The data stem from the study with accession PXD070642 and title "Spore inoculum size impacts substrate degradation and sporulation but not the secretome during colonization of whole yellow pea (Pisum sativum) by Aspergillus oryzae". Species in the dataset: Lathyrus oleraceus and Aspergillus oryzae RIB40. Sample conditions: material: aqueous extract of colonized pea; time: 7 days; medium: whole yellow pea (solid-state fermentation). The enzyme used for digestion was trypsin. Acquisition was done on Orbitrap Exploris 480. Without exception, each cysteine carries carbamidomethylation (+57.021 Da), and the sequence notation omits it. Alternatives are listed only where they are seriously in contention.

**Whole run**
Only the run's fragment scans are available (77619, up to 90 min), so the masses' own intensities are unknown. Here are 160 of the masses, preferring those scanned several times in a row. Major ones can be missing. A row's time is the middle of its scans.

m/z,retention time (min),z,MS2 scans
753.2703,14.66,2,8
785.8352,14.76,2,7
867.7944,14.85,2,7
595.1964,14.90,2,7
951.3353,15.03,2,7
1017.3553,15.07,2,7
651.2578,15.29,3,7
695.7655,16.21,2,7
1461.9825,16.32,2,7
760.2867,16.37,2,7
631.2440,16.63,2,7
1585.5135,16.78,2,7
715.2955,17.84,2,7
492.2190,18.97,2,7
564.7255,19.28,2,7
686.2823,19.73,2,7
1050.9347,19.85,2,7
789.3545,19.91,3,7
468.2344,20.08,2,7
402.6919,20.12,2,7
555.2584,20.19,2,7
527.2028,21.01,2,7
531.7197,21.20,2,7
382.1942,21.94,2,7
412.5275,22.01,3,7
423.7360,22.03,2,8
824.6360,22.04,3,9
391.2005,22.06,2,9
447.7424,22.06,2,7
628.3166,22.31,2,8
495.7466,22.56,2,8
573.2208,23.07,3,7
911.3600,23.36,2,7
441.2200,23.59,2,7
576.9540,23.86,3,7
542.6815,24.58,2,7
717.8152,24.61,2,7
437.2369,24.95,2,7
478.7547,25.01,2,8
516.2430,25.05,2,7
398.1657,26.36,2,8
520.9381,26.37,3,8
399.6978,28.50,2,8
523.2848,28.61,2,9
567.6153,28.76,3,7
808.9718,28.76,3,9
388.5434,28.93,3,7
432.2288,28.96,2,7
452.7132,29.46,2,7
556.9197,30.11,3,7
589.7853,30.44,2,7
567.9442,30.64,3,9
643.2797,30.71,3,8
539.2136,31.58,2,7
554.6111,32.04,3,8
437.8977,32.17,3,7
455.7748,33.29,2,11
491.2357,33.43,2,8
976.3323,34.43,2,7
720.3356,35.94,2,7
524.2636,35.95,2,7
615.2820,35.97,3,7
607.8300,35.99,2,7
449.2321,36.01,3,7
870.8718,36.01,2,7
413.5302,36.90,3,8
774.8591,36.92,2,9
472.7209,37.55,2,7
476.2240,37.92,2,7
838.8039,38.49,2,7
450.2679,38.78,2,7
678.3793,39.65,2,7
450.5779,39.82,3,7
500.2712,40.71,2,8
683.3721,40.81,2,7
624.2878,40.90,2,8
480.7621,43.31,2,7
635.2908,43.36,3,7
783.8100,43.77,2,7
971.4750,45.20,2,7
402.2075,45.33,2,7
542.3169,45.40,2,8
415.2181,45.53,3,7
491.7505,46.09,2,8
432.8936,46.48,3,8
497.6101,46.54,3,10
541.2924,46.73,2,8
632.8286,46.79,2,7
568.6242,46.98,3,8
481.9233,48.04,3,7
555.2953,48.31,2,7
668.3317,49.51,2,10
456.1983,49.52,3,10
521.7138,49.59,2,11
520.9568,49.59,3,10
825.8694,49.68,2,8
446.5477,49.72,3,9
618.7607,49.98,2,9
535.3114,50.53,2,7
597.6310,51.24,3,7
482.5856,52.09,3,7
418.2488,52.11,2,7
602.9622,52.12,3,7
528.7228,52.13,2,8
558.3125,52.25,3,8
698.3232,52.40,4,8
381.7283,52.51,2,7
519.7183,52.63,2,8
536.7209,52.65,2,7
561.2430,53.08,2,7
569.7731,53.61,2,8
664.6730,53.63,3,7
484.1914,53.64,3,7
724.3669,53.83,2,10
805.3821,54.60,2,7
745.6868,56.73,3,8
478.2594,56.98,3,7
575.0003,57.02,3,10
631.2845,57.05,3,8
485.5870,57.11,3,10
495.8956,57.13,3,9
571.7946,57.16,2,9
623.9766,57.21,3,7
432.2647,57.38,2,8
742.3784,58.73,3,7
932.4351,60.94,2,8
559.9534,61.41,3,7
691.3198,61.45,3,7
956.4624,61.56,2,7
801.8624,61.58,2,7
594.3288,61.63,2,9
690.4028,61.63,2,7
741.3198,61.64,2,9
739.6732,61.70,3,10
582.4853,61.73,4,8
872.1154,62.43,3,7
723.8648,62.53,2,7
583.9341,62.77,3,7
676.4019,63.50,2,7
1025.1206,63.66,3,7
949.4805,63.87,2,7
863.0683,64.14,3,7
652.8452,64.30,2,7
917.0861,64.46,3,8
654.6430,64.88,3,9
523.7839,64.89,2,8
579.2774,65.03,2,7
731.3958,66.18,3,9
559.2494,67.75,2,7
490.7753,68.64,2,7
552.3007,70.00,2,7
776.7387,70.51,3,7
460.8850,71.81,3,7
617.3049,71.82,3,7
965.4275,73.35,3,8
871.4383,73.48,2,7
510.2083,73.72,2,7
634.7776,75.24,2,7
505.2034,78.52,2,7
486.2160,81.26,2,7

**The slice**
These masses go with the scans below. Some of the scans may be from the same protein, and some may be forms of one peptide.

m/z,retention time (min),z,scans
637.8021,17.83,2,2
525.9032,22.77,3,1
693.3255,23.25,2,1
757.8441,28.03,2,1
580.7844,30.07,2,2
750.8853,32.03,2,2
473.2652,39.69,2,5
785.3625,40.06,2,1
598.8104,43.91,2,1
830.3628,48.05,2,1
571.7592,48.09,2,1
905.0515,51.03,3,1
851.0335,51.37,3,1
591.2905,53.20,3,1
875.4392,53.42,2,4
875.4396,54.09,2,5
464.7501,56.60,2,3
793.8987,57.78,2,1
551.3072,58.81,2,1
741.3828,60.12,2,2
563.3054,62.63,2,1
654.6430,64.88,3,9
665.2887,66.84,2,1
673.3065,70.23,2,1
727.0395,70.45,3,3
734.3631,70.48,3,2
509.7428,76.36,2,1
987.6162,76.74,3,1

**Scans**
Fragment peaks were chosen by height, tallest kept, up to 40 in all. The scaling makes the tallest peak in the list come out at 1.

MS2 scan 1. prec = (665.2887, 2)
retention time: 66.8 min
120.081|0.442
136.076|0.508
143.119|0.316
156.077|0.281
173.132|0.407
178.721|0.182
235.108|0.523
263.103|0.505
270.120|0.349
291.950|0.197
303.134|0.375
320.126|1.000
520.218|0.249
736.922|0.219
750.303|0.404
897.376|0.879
Rank 1: DFGIFTESYGGH
Reliability: 99%
Fragment assignments: 156.077 -> y(1) | 270.120 -> y(3) | 520.218 -> y(5) | 750.303 -> y(7) | 897.376 -> y(8) | 263.103 -> b(2) | 320.126 -> b(3) | 235.108 -> a(2) | 120.081 -> imm(F) | 136.076 -> imm(Y)

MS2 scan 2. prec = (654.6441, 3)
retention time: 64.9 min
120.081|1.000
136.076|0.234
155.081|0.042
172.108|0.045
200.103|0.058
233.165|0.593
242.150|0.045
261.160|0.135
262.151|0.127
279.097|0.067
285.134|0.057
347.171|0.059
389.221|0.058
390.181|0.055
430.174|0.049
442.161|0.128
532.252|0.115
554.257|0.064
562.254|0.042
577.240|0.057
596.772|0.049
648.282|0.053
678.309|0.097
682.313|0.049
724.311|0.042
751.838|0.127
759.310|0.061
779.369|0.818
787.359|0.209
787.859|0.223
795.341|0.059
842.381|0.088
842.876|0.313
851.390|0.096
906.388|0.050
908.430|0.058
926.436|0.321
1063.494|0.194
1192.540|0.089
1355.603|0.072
Rank 1: FLQAFYEHFPQYESR
Reliability: 99%
Fragment assignments: 262.151 -> y(2) | 554.257 -> y(4) | 682.313 -> y(5) | 779.369 -> y(6) | 926.436 -> y(7) | 1063.494 -> y(8) | 532.252 -> y(8)^2 | 1192.540 -> y(9) | 596.772 -> y(9)^2 | 1355.603 -> y(10) | 678.309 -> y(10)^2 | 751.838 -> y(11)^2 | 787.359 -> y(12)^2 | 851.390 -> y(13)^2 | 261.160 -> b(2) | 389.221 -> b(3) | 908.430 -> y(7)-H2O | 842.876 -> y(13)-NH3^2 | 842.381 -> b(13)-NH3^2 | 233.165 -> a(2) | 172.108 -> internal QA-CO | 200.103 -> internal QA | 242.150 -> internal LQ | 285.134 -> internal HF | 347.171 -> internal QAF | 430.174 -> internal YEH | 577.240 -> internal FYEH | 120.081 -> imm(F) | 136.076 -> imm(Y) | 787.859 -> y(12)^2 13C

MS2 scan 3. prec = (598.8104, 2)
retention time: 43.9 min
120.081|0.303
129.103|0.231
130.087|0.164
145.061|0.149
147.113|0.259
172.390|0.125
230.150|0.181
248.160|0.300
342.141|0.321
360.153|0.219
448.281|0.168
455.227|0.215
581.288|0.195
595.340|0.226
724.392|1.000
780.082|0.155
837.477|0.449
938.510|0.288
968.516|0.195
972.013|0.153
Rank 1: GSNTIEFTVTK
Reliability: 99%
Fragment assignments: 147.113 -> y(1) | 248.160 -> y(2) | 448.281 -> y(4) | 595.340 -> y(5) | 724.392 -> y(6) | 837.477 -> y(7) | 938.510 -> y(8) | 145.061 -> b(2) | 360.153 -> b(4) | 129.103 -> y(1)-H2O | 130.087 -> y(1)-NH3 | 230.150 -> y(2)-H2O | 342.141 -> b(4)-H2O | 455.227 -> b(5)-H2O | 120.081 -> imm(F)

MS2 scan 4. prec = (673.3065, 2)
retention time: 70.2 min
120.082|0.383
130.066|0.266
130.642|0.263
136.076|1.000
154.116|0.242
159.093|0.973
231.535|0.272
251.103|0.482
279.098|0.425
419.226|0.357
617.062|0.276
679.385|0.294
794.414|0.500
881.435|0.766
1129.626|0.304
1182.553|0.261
Rank 1: YDWSDFINSAK
Reliability: 99%
Fragment assignments: 419.226 -> y(4) | 679.385 -> y(6) | 794.414 -> y(7) | 881.435 -> y(8) | 1182.553 -> y(10) | 279.098 -> b(2) | 251.103 -> a(2) | 120.082 -> imm(F) | 136.076 -> imm(Y) | 159.093 -> imm(W)

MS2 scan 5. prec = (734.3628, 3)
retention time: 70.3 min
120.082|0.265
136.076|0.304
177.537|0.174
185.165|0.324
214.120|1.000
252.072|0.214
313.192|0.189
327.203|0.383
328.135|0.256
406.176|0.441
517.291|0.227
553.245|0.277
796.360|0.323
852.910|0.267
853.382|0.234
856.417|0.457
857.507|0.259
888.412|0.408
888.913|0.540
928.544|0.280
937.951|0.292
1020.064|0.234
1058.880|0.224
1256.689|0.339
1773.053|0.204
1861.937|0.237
Rank 1: VNLVALGINNGM[Oxidation]FDSTLQEK with a sodium ion in place of a proton (+21.982 Da); the site is not settled
Reliability: 40%
Competing matches: other (60%)
Fragment assignments: 517.291 -> y(4) | 796.360 -> y(14)^2 | 852.910 -> y(15)^2 | 888.412 -> y(16)^2 | 937.951 -> y(17)^2 | 214.120 -> b(2) | 327.203 -> b(3) | 856.417 -> y(16)-CH4SO^2 | 1861.937 -> b(18)-CH4SO | 120.082 -> imm(F) | 888.913 -> y(16)^2 13C

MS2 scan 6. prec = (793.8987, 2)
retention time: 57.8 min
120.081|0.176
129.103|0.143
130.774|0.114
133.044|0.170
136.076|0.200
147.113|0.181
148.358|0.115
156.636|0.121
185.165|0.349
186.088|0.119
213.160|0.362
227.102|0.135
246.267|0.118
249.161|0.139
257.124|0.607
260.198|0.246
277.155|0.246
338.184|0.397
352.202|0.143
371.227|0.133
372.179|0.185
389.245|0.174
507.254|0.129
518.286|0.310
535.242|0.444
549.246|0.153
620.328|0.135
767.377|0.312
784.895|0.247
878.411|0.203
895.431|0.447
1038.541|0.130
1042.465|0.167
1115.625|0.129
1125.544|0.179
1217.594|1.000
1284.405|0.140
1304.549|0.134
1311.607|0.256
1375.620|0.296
Rank 1: QGALPELSEIESGEK
Reliability: 80%
Competing matches: other (20%)
Fragment assignments: 147.113 -> y(1) | 549.246 -> y(5) | 878.411 -> y(8) | 1217.594 -> y(11) | 186.088 -> b(2) | 257.124 -> b(3) | 1038.541 -> b(10) | 129.103 -> y(1)-H2O | 352.202 -> b(4)-H2O | 784.895 -> prec-H2O^2 | 372.179 -> internal EIE

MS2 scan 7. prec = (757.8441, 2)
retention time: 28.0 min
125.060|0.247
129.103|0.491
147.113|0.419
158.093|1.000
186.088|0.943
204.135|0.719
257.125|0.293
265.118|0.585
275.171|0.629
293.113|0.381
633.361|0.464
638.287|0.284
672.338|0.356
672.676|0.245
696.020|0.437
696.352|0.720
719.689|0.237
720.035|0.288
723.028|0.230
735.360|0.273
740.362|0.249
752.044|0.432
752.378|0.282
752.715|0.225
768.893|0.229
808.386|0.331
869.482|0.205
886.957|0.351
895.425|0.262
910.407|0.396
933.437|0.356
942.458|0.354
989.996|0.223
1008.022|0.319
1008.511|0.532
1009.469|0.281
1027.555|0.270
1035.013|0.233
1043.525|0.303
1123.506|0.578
Rank 1: EYVNNSGICETTK
Reliability: 99%
Fragment assignments: 147.113 -> y(1) | 638.287 -> y(5) | 808.386 -> y(7) | 895.425 -> y(8) | 1009.469 -> y(9) | 1123.506 -> y(10) | 293.113 -> b(2) | 129.103 -> y(1)-H2O | 265.118 -> a(2)

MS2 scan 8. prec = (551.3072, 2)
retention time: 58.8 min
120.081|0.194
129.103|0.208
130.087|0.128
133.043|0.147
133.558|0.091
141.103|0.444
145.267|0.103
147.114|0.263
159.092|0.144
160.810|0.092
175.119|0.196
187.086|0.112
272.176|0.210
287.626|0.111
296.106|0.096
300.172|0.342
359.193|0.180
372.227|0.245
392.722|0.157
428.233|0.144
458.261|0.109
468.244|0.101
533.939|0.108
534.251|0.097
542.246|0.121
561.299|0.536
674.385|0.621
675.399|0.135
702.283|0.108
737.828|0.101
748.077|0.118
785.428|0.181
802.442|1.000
Rank 1: IWQIGTLDR
Reliability: 98%
Fragment assignments: 175.119 -> y(1) | 561.299 -> y(5) | 674.385 -> y(6) | 802.442 -> y(7) | 300.172 -> b(2) | 428.233 -> b(3) | 785.428 -> y(7)-NH3 | 392.722 -> y(7)-H2O^2 | 272.176 -> a(2) | 159.092 -> imm(W)

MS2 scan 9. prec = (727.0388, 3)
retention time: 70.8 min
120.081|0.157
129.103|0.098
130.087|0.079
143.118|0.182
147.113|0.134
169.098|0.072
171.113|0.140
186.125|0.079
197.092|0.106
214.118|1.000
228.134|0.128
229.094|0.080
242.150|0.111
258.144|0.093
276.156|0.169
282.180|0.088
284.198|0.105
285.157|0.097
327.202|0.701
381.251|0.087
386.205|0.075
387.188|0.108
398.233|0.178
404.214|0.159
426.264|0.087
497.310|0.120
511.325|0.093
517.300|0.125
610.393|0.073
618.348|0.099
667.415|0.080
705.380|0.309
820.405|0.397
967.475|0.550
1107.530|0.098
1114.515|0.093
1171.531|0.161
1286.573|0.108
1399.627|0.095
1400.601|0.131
Rank 1: VNLVALGINNGM[Oxidation]FDSTLQEK
Reliability: 99%
Fragment assignments: 147.113 -> y(1) | 276.156 -> y(2) | 404.214 -> y(3) | 517.300 -> y(4) | 618.348 -> y(5) | 705.380 -> y(6) | 820.405 -> y(7) | 967.475 -> y(8) | 1114.515 -> y(9) | 1171.531 -> y(10) | 1399.627 -> y(12) | 214.118 -> b(2) | 327.202 -> b(3) | 497.310 -> b(5) | 610.393 -> b(6) | 667.415 -> b(7) | 129.103 -> y(1)-H2O | 130.087 -> y(1)-NH3 | 258.144 -> y(2)-H2O | 386.205 -> y(3)-H2O | 387.188 -> y(3)-NH3 | 1107.530 -> y(10)-CH4SO | 197.092 -> b(2)-NH3 | 186.125 -> a(2) | 143.118 -> internal VA-CO | 171.113 -> internal VA | 228.134 -> internal NL | 229.094 -> internal NN | 242.150 -> internal LQ | 284.198 -> internal LVA | 285.157 -> internal GIN | 120.081 -> imm(F)

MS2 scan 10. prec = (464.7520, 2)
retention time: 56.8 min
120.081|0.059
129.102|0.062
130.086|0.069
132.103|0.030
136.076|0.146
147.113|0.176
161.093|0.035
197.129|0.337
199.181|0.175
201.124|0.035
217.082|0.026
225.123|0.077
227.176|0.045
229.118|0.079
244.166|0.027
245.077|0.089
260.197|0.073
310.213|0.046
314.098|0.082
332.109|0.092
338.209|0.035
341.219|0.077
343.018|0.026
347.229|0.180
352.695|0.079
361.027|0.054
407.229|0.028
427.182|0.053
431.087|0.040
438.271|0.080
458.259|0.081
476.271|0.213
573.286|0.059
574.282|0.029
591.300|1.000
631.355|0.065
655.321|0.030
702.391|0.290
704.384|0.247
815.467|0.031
Rank 1: [Gln->pyro-Glu]-QLIDESLK
Reliability: 99%
Fragment assignments: 147.113 -> y(1) | 260.197 -> y(2) | 347.229 -> y(3) | 476.271 -> y(4) | 591.300 -> y(5) | 704.384 -> y(6) | 352.695 -> y(6)^2 | 225.123 -> b(2) | 338.209 -> b(3) | 129.102 -> y(1)-H2O | 130.086 -> y(1)-NH3 | 458.259 -> y(4)-H2O | 573.286 -> y(5)-H2O | 197.129 -> a(2) | 310.213 -> a(3) | 199.181 -> internal LI-CO | 201.124 -> internal SL | 217.082 -> internal ES | 227.176 -> internal LI | 229.118 -> internal ID | 245.077 -> internal DE | 314.098 -> internal DES-H2O | 332.109 -> internal DES

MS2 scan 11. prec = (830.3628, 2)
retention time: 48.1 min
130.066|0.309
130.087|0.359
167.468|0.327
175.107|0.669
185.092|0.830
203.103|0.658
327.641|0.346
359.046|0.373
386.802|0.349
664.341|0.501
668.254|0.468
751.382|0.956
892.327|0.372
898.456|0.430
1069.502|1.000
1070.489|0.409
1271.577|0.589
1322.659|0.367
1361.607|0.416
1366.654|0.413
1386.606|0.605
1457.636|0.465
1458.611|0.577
Rank 1: TTADSDGNFSFENVR
Reliability: 99%
Fragment assignments: 664.341 -> y(5) | 751.382 -> y(6) | 898.456 -> y(7) | 1069.502 -> y(9) | 1271.577 -> y(11) | 1386.606 -> y(12) | 1457.636 -> y(13) | 203.103 -> b(2) | 185.092 -> b(2)-H2O | 892.327 -> b(9)-NH3 | 175.107 -> a(2)

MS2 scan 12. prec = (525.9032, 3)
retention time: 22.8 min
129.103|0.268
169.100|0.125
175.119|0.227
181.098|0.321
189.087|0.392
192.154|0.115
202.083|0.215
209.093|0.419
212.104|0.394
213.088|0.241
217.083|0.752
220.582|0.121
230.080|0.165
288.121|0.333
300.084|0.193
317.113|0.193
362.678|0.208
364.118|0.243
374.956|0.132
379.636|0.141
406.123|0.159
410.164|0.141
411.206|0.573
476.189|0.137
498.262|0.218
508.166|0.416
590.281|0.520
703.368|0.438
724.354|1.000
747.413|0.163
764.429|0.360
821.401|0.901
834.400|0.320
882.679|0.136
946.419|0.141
Rank 1: EPSNDPNPPETYSK as its M+1 isotope
Reliability: 60%
Competing matches: other (40%)
Fragment assignments: 498.262 -> y(4) | 724.354 -> y(6) | 362.678 -> y(6)^2 | 821.401 -> y(7) | 411.206 -> y(7)^2 | 129.103 -> y(1)-H2O | 209.093 -> b(2)-H2O | 410.164 -> b(4)-H2O

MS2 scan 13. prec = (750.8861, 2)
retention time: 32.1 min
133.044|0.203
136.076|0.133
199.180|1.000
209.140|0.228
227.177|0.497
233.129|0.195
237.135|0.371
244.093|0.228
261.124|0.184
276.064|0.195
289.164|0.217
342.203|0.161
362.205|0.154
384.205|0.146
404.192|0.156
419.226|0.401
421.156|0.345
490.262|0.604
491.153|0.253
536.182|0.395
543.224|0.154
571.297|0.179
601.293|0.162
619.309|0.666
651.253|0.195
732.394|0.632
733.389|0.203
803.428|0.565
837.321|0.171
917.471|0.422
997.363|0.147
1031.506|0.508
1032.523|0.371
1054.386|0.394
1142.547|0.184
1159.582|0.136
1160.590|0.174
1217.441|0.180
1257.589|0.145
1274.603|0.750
Rank 1: ILDQNNAIEAGSQK
Reliability: 99%
Fragment assignments: 362.205 -> y(3) | 419.226 -> y(4) | 490.262 -> y(5) | 619.309 -> y(6) | 732.394 -> y(7) | 803.428 -> y(8) | 917.471 -> y(9) | 1031.506 -> y(10) | 1159.582 -> y(11) | 1274.603 -> y(12) | 227.177 -> b(2) | 342.203 -> b(3) | 601.293 -> y(6)-H2O | 1142.547 -> y(11)-NH3 | 1257.589 -> y(12)-NH3 | 199.180 -> a(2) | 244.093 -> internal DQ | 1160.590 -> y(11) 13C

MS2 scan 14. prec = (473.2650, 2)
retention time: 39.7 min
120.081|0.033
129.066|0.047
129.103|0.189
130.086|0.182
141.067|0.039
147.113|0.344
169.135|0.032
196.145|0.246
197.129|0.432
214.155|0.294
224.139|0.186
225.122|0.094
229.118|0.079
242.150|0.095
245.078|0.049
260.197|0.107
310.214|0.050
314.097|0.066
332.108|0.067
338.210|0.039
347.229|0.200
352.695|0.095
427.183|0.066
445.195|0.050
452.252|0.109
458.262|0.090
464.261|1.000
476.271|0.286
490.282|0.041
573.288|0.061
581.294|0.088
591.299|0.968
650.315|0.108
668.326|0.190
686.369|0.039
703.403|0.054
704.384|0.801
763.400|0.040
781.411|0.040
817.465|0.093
Relative to scan 10, the neutral mass is about 17.03 Da heavier. Recurring here: that scan's y(1), y(2), y(3), y(4), y(5), y(6) and y(6)^2. Shifted by that mass: scan 10's b(2) to 242.150.
Rank 1: QLIDESLK
Reliability: 99%
Fragment assignments: 147.113 -> y(1) | 260.197 -> y(2) | 347.229 -> y(3) | 476.271 -> y(4) | 591.299 -> y(5) | 704.384 -> y(6) | 352.695 -> y(6)^2 | 817.465 -> y(7) | 242.150 -> b(2) | 129.103 -> y(1)-H2O | 130.086 -> y(1)-NH3 | 458.262 -> y(4)-H2O | 573.288 -> y(5)-H2O | 686.369 -> y(6)-H2O | 224.139 -> b(2)-H2O | 225.122 -> b(2)-NH3 | 338.210 -> b(3)-NH3 | 452.252 -> b(4)-H2O | 581.294 -> b(5)-H2O | 668.326 -> b(6)-H2O | 781.411 -> b(7)-H2O | 214.155 -> a(2) | 464.261 -> prec-H2O^2 | 229.118 -> internal ID | 245.078 -> internal DE | 314.097 -> internal DES-H2O | 332.108 -> internal DES | 445.195 -> internal IDES

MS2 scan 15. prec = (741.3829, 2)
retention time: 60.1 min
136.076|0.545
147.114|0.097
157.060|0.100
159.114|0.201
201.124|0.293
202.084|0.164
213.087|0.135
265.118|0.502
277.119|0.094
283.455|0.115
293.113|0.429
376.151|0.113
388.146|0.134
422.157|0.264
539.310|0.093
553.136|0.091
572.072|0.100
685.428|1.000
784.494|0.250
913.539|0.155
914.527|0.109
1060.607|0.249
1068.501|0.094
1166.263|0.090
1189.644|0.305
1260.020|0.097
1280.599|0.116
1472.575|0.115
Rank 1: YEEFEVPAGTLVK
Reliability: 99%
Fragment assignments: 147.114 -> y(1) | 685.428 -> y(7) | 784.494 -> y(8) | 913.539 -> y(9) | 1060.607 -> y(10) | 1189.644 -> y(11) | 293.113 -> b(2) | 422.157 -> b(3) | 265.118 -> a(2) | 277.119 -> internal EF | 136.076 -> imm(Y)

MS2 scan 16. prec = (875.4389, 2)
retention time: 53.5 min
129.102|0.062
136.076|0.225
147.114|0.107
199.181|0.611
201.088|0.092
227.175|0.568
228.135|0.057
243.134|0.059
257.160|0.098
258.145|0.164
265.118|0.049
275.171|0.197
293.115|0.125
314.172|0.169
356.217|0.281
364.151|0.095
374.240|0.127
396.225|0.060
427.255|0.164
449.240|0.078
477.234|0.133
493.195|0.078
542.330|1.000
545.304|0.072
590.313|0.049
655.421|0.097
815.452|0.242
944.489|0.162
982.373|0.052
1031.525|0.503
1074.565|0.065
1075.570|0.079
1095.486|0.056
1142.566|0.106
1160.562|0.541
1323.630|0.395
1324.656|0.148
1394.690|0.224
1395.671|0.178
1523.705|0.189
Rank 1: LLEAYESECLPAVQK
Reliability: 99%
Fragment assignments: 147.114 -> y(1) | 275.171 -> y(2) | 374.240 -> y(3) | 542.330 -> y(5) | 655.421 -> y(6) | 815.452 -> y(7) | 944.489 -> y(8) | 1031.525 -> y(9) | 1160.562 -> y(10) | 1323.630 -> y(11) | 1523.705 -> y(13) | 227.175 -> b(2) | 356.217 -> b(3) | 427.255 -> b(4) | 590.313 -> b(5) | 1095.486 -> b(9) | 129.102 -> y(1)-H2O | 257.160 -> y(2)-H2O | 258.145 -> y(2)-NH3 | 1142.566 -> y(10)-H2O | 199.181 -> a(2) | 201.088 -> internal EA | 228.135 -> internal VQ | 243.134 -> internal LE | 265.118 -> internal YE-CO | 293.115 -> internal YE | 314.172 -> internal LEA | 364.151 -> internal EAY | 396.225 -> internal PAVQ | 477.234 -> internal LEAY | 493.195 -> internal EAYE | 136.076 -> imm(Y)

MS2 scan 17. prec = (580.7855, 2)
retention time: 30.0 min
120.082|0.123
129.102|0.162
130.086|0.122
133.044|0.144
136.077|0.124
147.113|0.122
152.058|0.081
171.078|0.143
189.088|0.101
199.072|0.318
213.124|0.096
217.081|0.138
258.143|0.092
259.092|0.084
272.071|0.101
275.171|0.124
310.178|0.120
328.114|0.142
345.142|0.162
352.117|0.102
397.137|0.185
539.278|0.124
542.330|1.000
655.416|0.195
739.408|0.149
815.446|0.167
Against scan 16, the neutral mass is about 589.31 Da lighter. The peaks in common include scan 16's y(1), y(2), y(5), y(6) and y(7).
Rank 1: ESECLPAVQK
Reliability: 99%
Fragment assignments: 147.113 -> y(1) | 275.171 -> y(2) | 542.330 -> y(5) | 655.416 -> y(6) | 815.446 -> y(7) | 217.081 -> b(2) | 129.102 -> y(1)-H2O | 130.086 -> y(1)-NH3 | 258.143 -> y(2)-NH3 | 199.072 -> b(2)-H2O | 328.114 -> b(3)-H2O | 189.088 -> a(2) | 133.044 -> imm(C(cam))

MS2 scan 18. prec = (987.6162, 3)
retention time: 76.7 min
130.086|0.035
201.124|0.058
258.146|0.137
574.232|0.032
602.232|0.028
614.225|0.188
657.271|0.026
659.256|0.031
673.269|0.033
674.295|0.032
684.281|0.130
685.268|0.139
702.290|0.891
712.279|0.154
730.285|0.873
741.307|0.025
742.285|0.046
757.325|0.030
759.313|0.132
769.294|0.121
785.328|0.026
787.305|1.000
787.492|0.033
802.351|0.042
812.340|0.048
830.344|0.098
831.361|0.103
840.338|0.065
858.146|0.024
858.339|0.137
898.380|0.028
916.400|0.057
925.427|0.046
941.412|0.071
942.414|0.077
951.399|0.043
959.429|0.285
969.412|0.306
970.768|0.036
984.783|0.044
Rank 1: no peptide assigned

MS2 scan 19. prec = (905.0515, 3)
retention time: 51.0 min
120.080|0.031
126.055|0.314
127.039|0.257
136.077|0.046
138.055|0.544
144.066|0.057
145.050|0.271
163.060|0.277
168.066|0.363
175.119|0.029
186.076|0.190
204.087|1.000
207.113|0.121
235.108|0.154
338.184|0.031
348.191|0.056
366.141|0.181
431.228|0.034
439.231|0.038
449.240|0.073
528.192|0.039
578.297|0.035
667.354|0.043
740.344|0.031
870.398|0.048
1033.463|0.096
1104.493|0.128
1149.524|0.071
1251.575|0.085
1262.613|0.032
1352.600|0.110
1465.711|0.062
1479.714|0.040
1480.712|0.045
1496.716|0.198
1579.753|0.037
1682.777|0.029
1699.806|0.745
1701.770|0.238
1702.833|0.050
Rank 1: AYITFAYN[Glycan:HexNAc2Hex5]NTYR
Reliability: 90%
Fragment assignments: 175.119 -> y(1) | 338.184 -> y(2) | 439.231 -> y(3) | 1149.524 -> y(9) | 1262.613 -> y(10) | 235.108 -> b(2) | 348.191 -> b(3) | 449.240 -> b(4) | 667.354 -> b(6) | 431.228 -> b(4)-H2O | 578.297 -> b(5)-H2O | 207.113 -> a(2) | 138.055 -> ox HexNAc fragment | 144.066 -> ox HexNAc fragment | 168.066 -> ox HexNAc-2H2O | 186.076 -> ox HexNAc-H2O | 204.087 -> ox HexNAc | 366.141 -> ox HexHexNAc | 528.192 -> ox Hex2HexNAc | 1496.716 -> Y0 | 1699.806 -> Y1 | 120.080 -> imm(F) | 136.077 -> imm(Y)

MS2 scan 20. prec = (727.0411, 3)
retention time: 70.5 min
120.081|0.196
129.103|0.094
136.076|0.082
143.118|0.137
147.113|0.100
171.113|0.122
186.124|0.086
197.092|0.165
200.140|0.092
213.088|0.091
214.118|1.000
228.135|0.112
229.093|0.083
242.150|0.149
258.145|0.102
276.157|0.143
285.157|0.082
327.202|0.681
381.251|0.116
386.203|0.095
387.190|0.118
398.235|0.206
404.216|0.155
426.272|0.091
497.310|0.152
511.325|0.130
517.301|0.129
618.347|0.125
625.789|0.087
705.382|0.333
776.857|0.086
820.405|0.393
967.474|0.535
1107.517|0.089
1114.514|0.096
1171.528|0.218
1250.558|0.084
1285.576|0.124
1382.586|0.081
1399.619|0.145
The same precursor as scan 9 and at about the same time. The peaks in common include that scan's y(4), y(5), y(6), y(7), y(8), y(9), y(10) and y(12).
Rank 1: VNLVALGINNGM[Oxidation]FDSTLQEK
Reliability: 99%
Fragment assignments: 147.113 -> y(1) | 276.157 -> y(2) | 404.216 -> y(3) | 517.301 -> y(4) | 618.347 -> y(5) | 705.382 -> y(6) | 820.405 -> y(7) | 967.474 -> y(8) | 1114.514 -> y(9) | 1171.528 -> y(10) | 1285.576 -> y(11) | 1399.619 -> y(12) | 214.118 -> b(2) | 327.202 -> b(3) | 426.272 -> b(4) | 497.310 -> b(5) | 129.103 -> y(1)-H2O | 258.145 -> y(2)-H2O | 386.203 -> y(3)-H2O | 387.190 -> y(3)-NH3 | 1382.586 -> y(12)-NH3 | 776.857 -> y(14)-NH3^2 | 197.092 -> b(2)-NH3 | 186.124 -> a(2) | 143.118 -> internal VA-CO | 171.113 -> internal VA | 200.140 -> internal NL-CO | 228.135 -> internal NL | 229.093 -> internal NN | 242.150 -> internal LQ | 285.157 -> internal GIN | 120.081 -> imm(F)

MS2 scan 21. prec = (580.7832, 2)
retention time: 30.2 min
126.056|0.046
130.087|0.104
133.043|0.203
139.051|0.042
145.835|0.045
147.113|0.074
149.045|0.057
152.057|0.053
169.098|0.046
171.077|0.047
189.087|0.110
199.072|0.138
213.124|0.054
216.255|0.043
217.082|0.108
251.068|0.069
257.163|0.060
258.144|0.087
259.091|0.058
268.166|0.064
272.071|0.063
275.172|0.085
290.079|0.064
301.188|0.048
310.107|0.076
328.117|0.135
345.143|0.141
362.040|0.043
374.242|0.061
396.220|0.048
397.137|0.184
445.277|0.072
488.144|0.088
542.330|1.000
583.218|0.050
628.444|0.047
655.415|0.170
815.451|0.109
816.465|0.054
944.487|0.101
Same precursor as scan 17 and at about the same time. Shared peaks include scan 17's b(2), y(1), y(2), y(5), y(6) and y(7).
Rank 1: ESECLPAVQK
Reliability: 99%
Fragment assignments: 147.113 -> y(1) | 275.172 -> y(2) | 374.242 -> y(3) | 445.277 -> y(4) | 542.330 -> y(5) | 655.415 -> y(6) | 815.451 -> y(7) | 944.487 -> y(8) | 217.082 -> b(2) | 130.087 -> y(1)-NH3 | 257.163 -> y(2)-H2O | 258.144 -> y(2)-NH3 | 199.072 -> b(2)-H2O | 328.117 -> b(3)-H2O | 488.144 -> b(4)-H2O | 189.087 -> a(2) | 169.098 -> internal PA | 268.166 -> internal PAV | 272.071 -> internal EC-H2O | 290.079 -> internal EC | 133.043 -> imm(C(cam))

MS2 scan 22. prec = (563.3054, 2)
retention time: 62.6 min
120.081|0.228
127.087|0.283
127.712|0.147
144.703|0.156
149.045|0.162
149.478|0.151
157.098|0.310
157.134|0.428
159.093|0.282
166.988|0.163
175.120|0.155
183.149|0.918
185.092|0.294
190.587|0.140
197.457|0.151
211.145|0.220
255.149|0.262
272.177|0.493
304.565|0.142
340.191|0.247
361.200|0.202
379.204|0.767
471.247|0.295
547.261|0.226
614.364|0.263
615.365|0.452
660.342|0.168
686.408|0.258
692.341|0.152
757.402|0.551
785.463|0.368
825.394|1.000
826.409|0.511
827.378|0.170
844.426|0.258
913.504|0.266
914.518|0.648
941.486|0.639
Rank 1: ALPSPLGEWR
Reliability: 99%
Fragment assignments: 175.120 -> y(1) | 361.200 -> y(2) | 547.261 -> y(4) | 660.342 -> y(5) | 757.402 -> y(6) | 379.204 -> y(6)^2 | 844.426 -> y(7) | 941.486 -> y(8) | 471.247 -> y(8)^2 | 157.134 -> a(2) | 159.093 -> imm(W)

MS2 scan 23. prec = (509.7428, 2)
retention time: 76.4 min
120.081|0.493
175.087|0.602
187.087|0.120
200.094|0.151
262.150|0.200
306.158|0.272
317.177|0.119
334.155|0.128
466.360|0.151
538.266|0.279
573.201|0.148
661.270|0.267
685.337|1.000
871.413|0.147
Rank 1: FWFFESR
Reliability: 99%
Fragment assignments: 262.150 -> y(2) | 538.266 -> y(4) | 685.337 -> y(5) | 871.413 -> y(6) | 334.155 -> b(2) | 306.158 -> a(2) | 120.081 -> imm(F)

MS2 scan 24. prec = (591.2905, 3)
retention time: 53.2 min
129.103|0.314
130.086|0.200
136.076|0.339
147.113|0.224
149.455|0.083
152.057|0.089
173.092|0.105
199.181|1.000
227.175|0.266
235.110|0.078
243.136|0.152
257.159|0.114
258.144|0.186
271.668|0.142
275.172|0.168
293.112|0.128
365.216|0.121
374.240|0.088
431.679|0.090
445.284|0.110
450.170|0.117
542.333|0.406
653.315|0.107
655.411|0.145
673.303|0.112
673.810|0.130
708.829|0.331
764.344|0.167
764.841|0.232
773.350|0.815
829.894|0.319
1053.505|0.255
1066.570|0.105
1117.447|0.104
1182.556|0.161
Against scan 16, this peptide measures about 21.99 Da heavier. Recurring here: scan 16's b(2), y(1), y(2), y(3), y(5) and y(6). Shifted by that mass: scan 16's b(9) to 1117.447, y(9) to 1053.505, y(10) to 1182.556.
Rank 1: LLEAYESECLPAVQK, carrying a sodium ion in place of a proton (+21.982 Da) at an undetermined site
Reliability: 90%
Fragment assignments: 147.113 -> y(1) | 275.172 -> y(2) | 374.240 -> y(3) | 445.284 -> y(4) | 542.333 -> y(5) | 271.668 -> y(5)^2 | 655.411 -> y(6) | 1053.505 -> y(9) | 1182.556 -> y(10) | 673.303 -> y(11)^2 | 708.829 -> y(12)^2 | 773.350 -> y(13)^2 | 829.894 -> y(14)^2 | 227.175 -> b(2) | 1117.447 -> b(9) | 129.103 -> y(1)-H2O | 130.086 -> y(1)-NH3 | 257.159 -> y(2)-H2O | 258.144 -> y(2)-NH3 | 764.344 -> y(13)-H2O^2 | 764.841 -> y(13)-NH3^2 | 199.181 -> a(2) | 235.110 -> internal AY | 243.136 -> internal LE | 293.112 -> internal YE | 136.076 -> imm(Y) | 673.810 -> y(11)^2 13C

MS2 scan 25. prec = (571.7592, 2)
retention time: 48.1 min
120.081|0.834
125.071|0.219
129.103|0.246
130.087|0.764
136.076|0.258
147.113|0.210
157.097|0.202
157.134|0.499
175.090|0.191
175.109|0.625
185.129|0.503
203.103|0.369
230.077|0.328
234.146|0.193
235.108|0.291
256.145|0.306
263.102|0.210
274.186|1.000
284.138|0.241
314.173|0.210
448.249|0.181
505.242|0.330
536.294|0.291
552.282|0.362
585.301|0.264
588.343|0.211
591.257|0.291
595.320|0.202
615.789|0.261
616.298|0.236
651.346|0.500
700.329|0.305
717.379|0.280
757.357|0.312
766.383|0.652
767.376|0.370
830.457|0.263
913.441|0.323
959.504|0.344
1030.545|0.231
Rank 1: GGDFDVYDVR
Reliability: 99%
Fragment assignments: 274.186 -> y(2) | 552.282 -> y(4) | 651.346 -> y(5) | 766.383 -> y(6) | 913.441 -> y(7) | 230.077 -> b(3) | 120.081 -> imm(F) | 136.076 -> imm(Y)

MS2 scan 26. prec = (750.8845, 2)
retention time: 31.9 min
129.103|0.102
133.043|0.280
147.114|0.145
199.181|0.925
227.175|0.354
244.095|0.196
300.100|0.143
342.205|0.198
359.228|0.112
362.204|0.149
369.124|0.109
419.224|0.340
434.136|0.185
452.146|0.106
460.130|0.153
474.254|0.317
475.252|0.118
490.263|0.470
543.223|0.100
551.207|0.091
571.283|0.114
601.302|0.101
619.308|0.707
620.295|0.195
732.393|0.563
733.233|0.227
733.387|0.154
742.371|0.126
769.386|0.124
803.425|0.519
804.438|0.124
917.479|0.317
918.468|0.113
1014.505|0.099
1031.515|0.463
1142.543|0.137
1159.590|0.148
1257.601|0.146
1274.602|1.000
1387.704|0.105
Same precursor as scan 13 and at about the same time. Recurring here: scan 13's y(5), y(6), y(7), y(8), y(9), y(10), y(11) and y(12).
Rank 1: ILDQNNAIEAGSQK
Reliability: 99%
Fragment assignments: 147.114 -> y(1) | 362.204 -> y(3) | 419.224 -> y(4) | 490.263 -> y(5) | 619.308 -> y(6) | 732.393 -> y(7) | 803.425 -> y(8) | 917.479 -> y(9) | 1031.515 -> y(10) | 1159.590 -> y(11) | 1274.602 -> y(12) | 1387.704 -> y(13) | 227.175 -> b(2) | 342.205 -> b(3) | 769.386 -> b(7) | 129.103 -> y(1)-H2O | 601.302 -> y(6)-H2O | 1142.543 -> y(11)-NH3 | 571.283 -> y(11)-H2O^2 | 199.181 -> a(2) | 742.371 -> prec-NH3^2 | 244.095 -> internal DQ

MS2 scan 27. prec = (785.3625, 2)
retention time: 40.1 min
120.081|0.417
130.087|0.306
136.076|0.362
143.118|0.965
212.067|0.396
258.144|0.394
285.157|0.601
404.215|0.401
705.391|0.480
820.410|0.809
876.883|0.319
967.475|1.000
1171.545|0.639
Relative to scan 9, this peptide measures about 609.38 Da lighter. The peaks in common include scan 9's y(3), y(6), y(7), y(8) and y(10).
Rank 1: GINNGM[Oxidation]FDSTLQEK
Reliability: 90%
Fragment assignments: 404.215 -> y(3) | 705.391 -> y(6) | 820.410 -> y(7) | 967.475 -> y(8) | 1171.545 -> y(10) | 285.157 -> b(3) | 130.087 -> y(1)-NH3 | 258.144 -> y(2)-H2O | 143.118 -> a(2) | 120.081 -> imm(F)

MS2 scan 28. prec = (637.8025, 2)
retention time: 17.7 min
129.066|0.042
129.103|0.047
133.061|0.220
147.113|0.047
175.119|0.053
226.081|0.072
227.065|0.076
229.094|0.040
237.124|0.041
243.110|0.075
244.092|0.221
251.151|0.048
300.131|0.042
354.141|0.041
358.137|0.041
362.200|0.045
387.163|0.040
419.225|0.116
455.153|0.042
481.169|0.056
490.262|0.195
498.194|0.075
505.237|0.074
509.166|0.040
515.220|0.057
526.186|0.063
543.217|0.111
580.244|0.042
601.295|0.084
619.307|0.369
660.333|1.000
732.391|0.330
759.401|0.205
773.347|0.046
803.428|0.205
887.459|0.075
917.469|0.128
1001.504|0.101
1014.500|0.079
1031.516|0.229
Compared with scan 26, the neutral mass is about 226.16 Da lighter. Shared peaks include scan 26's y(3), y(4), y(5), y(6), y(7), y(8), y(9) and y(10). Shifted by that mass: that scan's b(7) to 543.217 (b(5) here).
Rank 1: DQNNAIEAGSQK
Reliability: 99%
Fragment assignments: 147.113 -> y(1) | 362.200 -> y(3) | 419.225 -> y(4) | 490.262 -> y(5) | 619.307 -> y(6) | 732.391 -> y(7) | 803.428 -> y(8) | 917.469 -> y(9) | 1031.516 -> y(10) | 244.092 -> b(2) | 358.137 -> b(3) | 543.217 -> b(5) | 129.103 -> y(1)-H2O | 601.295 -> y(6)-H2O | 1014.500 -> y(10)-NH3 | 226.081 -> b(2)-H2O | 227.065 -> b(2)-NH3 | 455.153 -> b(4)-NH3 | 526.186 -> b(5)-NH3 | 515.220 -> a(5) | 129.066 -> internal AG | 229.094 -> internal NN | 243.110 -> internal QN | 300.131 -> internal NNA

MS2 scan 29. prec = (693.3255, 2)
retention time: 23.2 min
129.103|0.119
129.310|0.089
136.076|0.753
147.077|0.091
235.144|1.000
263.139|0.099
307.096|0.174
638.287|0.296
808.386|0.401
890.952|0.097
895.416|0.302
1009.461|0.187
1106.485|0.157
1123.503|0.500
Compared with scan 7, this peptide measures about 129.04 Da lighter. Recurring here: scan 7's y(5), y(7), y(8), y(9) and y(10).
Rank 1: YVNNSGICETTK
Reliability: 90%
Fragment assignments: 638.287 -> y(5) | 808.386 -> y(7) | 895.416 -> y(8) | 1009.461 -> y(9) | 1123.503 -> y(10) | 263.139 -> b(2) | 129.103 -> y(1)-H2O | 1106.485 -> y(10)-NH3 | 235.144 -> a(2) | 136.076 -> imm(Y)

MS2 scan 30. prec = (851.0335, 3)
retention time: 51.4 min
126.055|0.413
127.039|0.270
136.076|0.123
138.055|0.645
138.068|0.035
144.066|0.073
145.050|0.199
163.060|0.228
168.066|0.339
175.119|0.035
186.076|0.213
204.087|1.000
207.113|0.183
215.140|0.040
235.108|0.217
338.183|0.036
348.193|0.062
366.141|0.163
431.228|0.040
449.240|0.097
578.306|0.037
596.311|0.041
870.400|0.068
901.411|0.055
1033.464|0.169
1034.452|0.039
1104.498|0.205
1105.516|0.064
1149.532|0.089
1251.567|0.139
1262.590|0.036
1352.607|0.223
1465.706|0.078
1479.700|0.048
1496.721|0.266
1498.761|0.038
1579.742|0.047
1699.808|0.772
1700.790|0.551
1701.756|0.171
Rank 1: AYITFAYN[Glycan:HexNAc2Hex4]NTYR
Reliability: 90%
Fragment assignments: 175.119 -> y(1) | 338.183 -> y(2) | 901.411 -> y(7) | 1149.532 -> y(9) | 235.108 -> b(2) | 348.193 -> b(3) | 449.240 -> b(4) | 596.311 -> b(5) | 431.228 -> b(4)-H2O | 578.306 -> b(5)-H2O | 207.113 -> a(2) | 138.055 -> ox HexNAc fragment | 144.066 -> ox HexNAc fragment | 168.066 -> ox HexNAc-2H2O | 186.076 -> ox HexNAc-H2O | 204.087 -> ox HexNAc | 366.141 -> ox HexHexNAc | 1496.721 -> Y0 | 1699.808 -> Y1 | 215.140 -> internal IT | 136.076 -> imm(Y)

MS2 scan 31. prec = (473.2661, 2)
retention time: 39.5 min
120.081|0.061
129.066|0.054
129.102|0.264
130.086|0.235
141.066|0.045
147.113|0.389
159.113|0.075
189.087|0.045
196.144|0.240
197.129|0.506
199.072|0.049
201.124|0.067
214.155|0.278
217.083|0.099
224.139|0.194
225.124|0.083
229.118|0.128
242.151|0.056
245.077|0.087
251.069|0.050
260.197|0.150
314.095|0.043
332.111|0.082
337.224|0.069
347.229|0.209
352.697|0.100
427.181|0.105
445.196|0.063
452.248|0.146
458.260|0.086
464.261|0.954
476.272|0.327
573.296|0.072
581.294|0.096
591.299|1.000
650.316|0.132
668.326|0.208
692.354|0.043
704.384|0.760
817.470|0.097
The same precursor as scan 14 and at about the same time. Recurring here: scan 14's y(1), y(2), y(3), y(4), y(5), y(6), y(6)^2 and y(7).
Rank 1: QLIDESLK
Reliability: 99%
Fragment assignments: 147.113 -> y(1) | 260.197 -> y(2) | 347.229 -> y(3) | 476.272 -> y(4) | 591.299 -> y(5) | 704.384 -> y(6) | 352.697 -> y(6)^2 | 817.470 -> y(7) | 242.151 -> b(2) | 129.102 -> y(1)-H2O | 130.086 -> y(1)-NH3 | 458.260 -> y(4)-H2O | 224.139 -> b(2)-H2O | 225.124 -> b(2)-NH3 | 337.224 -> b(3)-H2O | 452.248 -> b(4)-H2O | 581.294 -> b(5)-H2O | 668.326 -> b(6)-H2O | 214.155 -> a(2) | 464.261 -> prec-H2O^2 | 189.087 -> internal ES-CO | 199.072 -> internal ES-H2O | 201.124 -> internal SL | 217.083 -> internal ES | 229.118 -> internal ID | 245.077 -> internal DE | 332.111 -> internal DES | 445.196 -> internal IDES

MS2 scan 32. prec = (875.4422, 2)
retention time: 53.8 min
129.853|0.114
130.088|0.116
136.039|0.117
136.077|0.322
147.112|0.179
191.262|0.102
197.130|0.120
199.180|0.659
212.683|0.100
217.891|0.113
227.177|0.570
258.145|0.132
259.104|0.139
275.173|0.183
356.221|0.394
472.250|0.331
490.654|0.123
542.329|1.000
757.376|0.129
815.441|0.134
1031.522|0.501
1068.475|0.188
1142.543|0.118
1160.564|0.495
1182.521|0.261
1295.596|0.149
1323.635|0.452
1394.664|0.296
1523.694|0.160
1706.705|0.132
Same precursor as scan 16 and at about the same time. The peaks in common include scan 16's y(1), y(2), y(5), y(7), y(9), y(10), y(11) and y(13).
Rank 1: LLEAYESECLPAVQK
Reliability: 99%
Fragment assignments: 147.112 -> y(1) | 275.173 -> y(2) | 542.329 -> y(5) | 815.441 -> y(7) | 1031.522 -> y(9) | 1160.564 -> y(10) | 1323.635 -> y(11) | 1394.664 -> y(12) | 1523.694 -> y(13) | 227.177 -> b(2) | 356.221 -> b(3) | 130.088 -> y(1)-NH3 | 258.145 -> y(2)-NH3 | 1142.543 -> y(10)-H2O | 199.180 -> a(2) | 136.077 -> imm(Y)

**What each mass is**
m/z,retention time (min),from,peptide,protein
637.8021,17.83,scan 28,DQNNAIEAGSQK,Carboxypeptidase (Q2UC77)
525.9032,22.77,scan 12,EPSNDPNPPETYSK as its M+1 isotope (uncertain),"Carboxypeptidase (Q2UC77), if the peptide is right"
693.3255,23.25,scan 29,YVNNSGICETTK,Carboxypeptidase (Q2UC77)
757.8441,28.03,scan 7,EYVNNSGICETTK,Carboxypeptidase (Q2UC77)
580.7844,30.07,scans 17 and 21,ESECLPAVQK,Carboxypeptidase (Q2UC77)
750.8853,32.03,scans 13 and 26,ILDQNNAIEAGSQK,Carboxypeptidase (Q2UC77)
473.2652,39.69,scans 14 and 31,QLIDESLK,Carboxypeptidase (Q2UC77)
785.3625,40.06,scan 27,GINNGM[Oxidation]FDSTLQEK,Carboxypeptidase (Q2UC77)
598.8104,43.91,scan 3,GSNTIEFTVTK,rhamnogalacturonan endolyase (Q2U1S1)
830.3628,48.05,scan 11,TTADSDGNFSFENVR,rhamnogalacturonan endolyase (Q2U1S1)
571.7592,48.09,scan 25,GGDFDVYDVR,Carboxypeptidase (Q2UC77)
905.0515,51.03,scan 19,AYITFAYN[Glycan:HexNAc2Hex5]NTYR,Carboxypeptidase (Q2UC77)
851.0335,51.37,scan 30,AYITFAYN[Glycan:HexNAc2Hex4]NTYR,Carboxypeptidase (Q2UC77)
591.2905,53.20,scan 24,LLEAYESECLPAVQK with a sodium ion in place of a proton (+21.982 Da) (unlocalised),Carboxypeptidase (Q2UC77)
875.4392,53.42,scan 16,LLEAYESECLPAVQK,Carboxypeptidase (Q2UC77)
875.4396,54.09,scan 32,LLEAYESECLPAVQK,Carboxypeptidase (Q2UC77)
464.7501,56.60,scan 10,[Gln->pyro-Glu]-QLIDESLK,Carboxypeptidase (Q2UC77)
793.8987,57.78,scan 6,QGALPELSEIESGEK (uncertain),"rhamnogalacturonan endolyase (Q2U1S1), if the peptide is right"
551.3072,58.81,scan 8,IWQIGTLDR,rhamnogalacturonan endolyase (Q2U1S1)
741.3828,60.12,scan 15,YEEFEVPAGTLVK,rhamnogalacturonan endolyase (Q2U1S1)
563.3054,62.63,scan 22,ALPSPLGEWR,rhamnogalacturonan endolyase (Q2U1S1)
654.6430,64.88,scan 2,FLQAFYEHFPQYESR,Carboxypeptidase (Q2UC77)
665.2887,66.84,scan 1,DFGIFTESYGGH,Carboxypeptidase (Q2UC77)
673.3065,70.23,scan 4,YDWSDFINSAK,rhamnogalacturonan endolyase (Q2U1S1)
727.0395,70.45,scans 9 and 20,VNLVALGINNGM[Oxidation]FDSTLQEK,Carboxypeptidase (Q2UC77)
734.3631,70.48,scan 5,"VNLVALGINNGM[Oxidation]FDSTLQEK, carrying a sodium ion in place of a proton (+21.982 Da) at an undetermined site (only a guess)","Carboxypeptidase (Q2UC77), if the peptide is right"
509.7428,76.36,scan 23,FWFFESR,Carboxypeptidase (Q2UC77)
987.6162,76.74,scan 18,unknown,-

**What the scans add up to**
- Scans 1, 2, 7, 9, 10, 13, 14, 16, 17, 19, 20, 21, 23, 24, 25, 26, 27, 28, 29, 30, 31 and 32: 14 peptides of Carboxypeptidase (AO090012000706, Q2UC77). These scans cover residues 54-66, 85-91, 175-201, 210-223, 227-266, 269-283 and 312-321 of its 478 residues. Scans 5 and 12 may belong here too.
- Scans 3, 4, 8, 11, 15 and 22: 6 peptides of rhamnogalacturonan endolyase (AO090138000119, Q2U1S1). These scans cover residues 125-134, 184-194, 345-359, 411-419 and 531-554 of its 571 residues. Scan 6 may belong here too.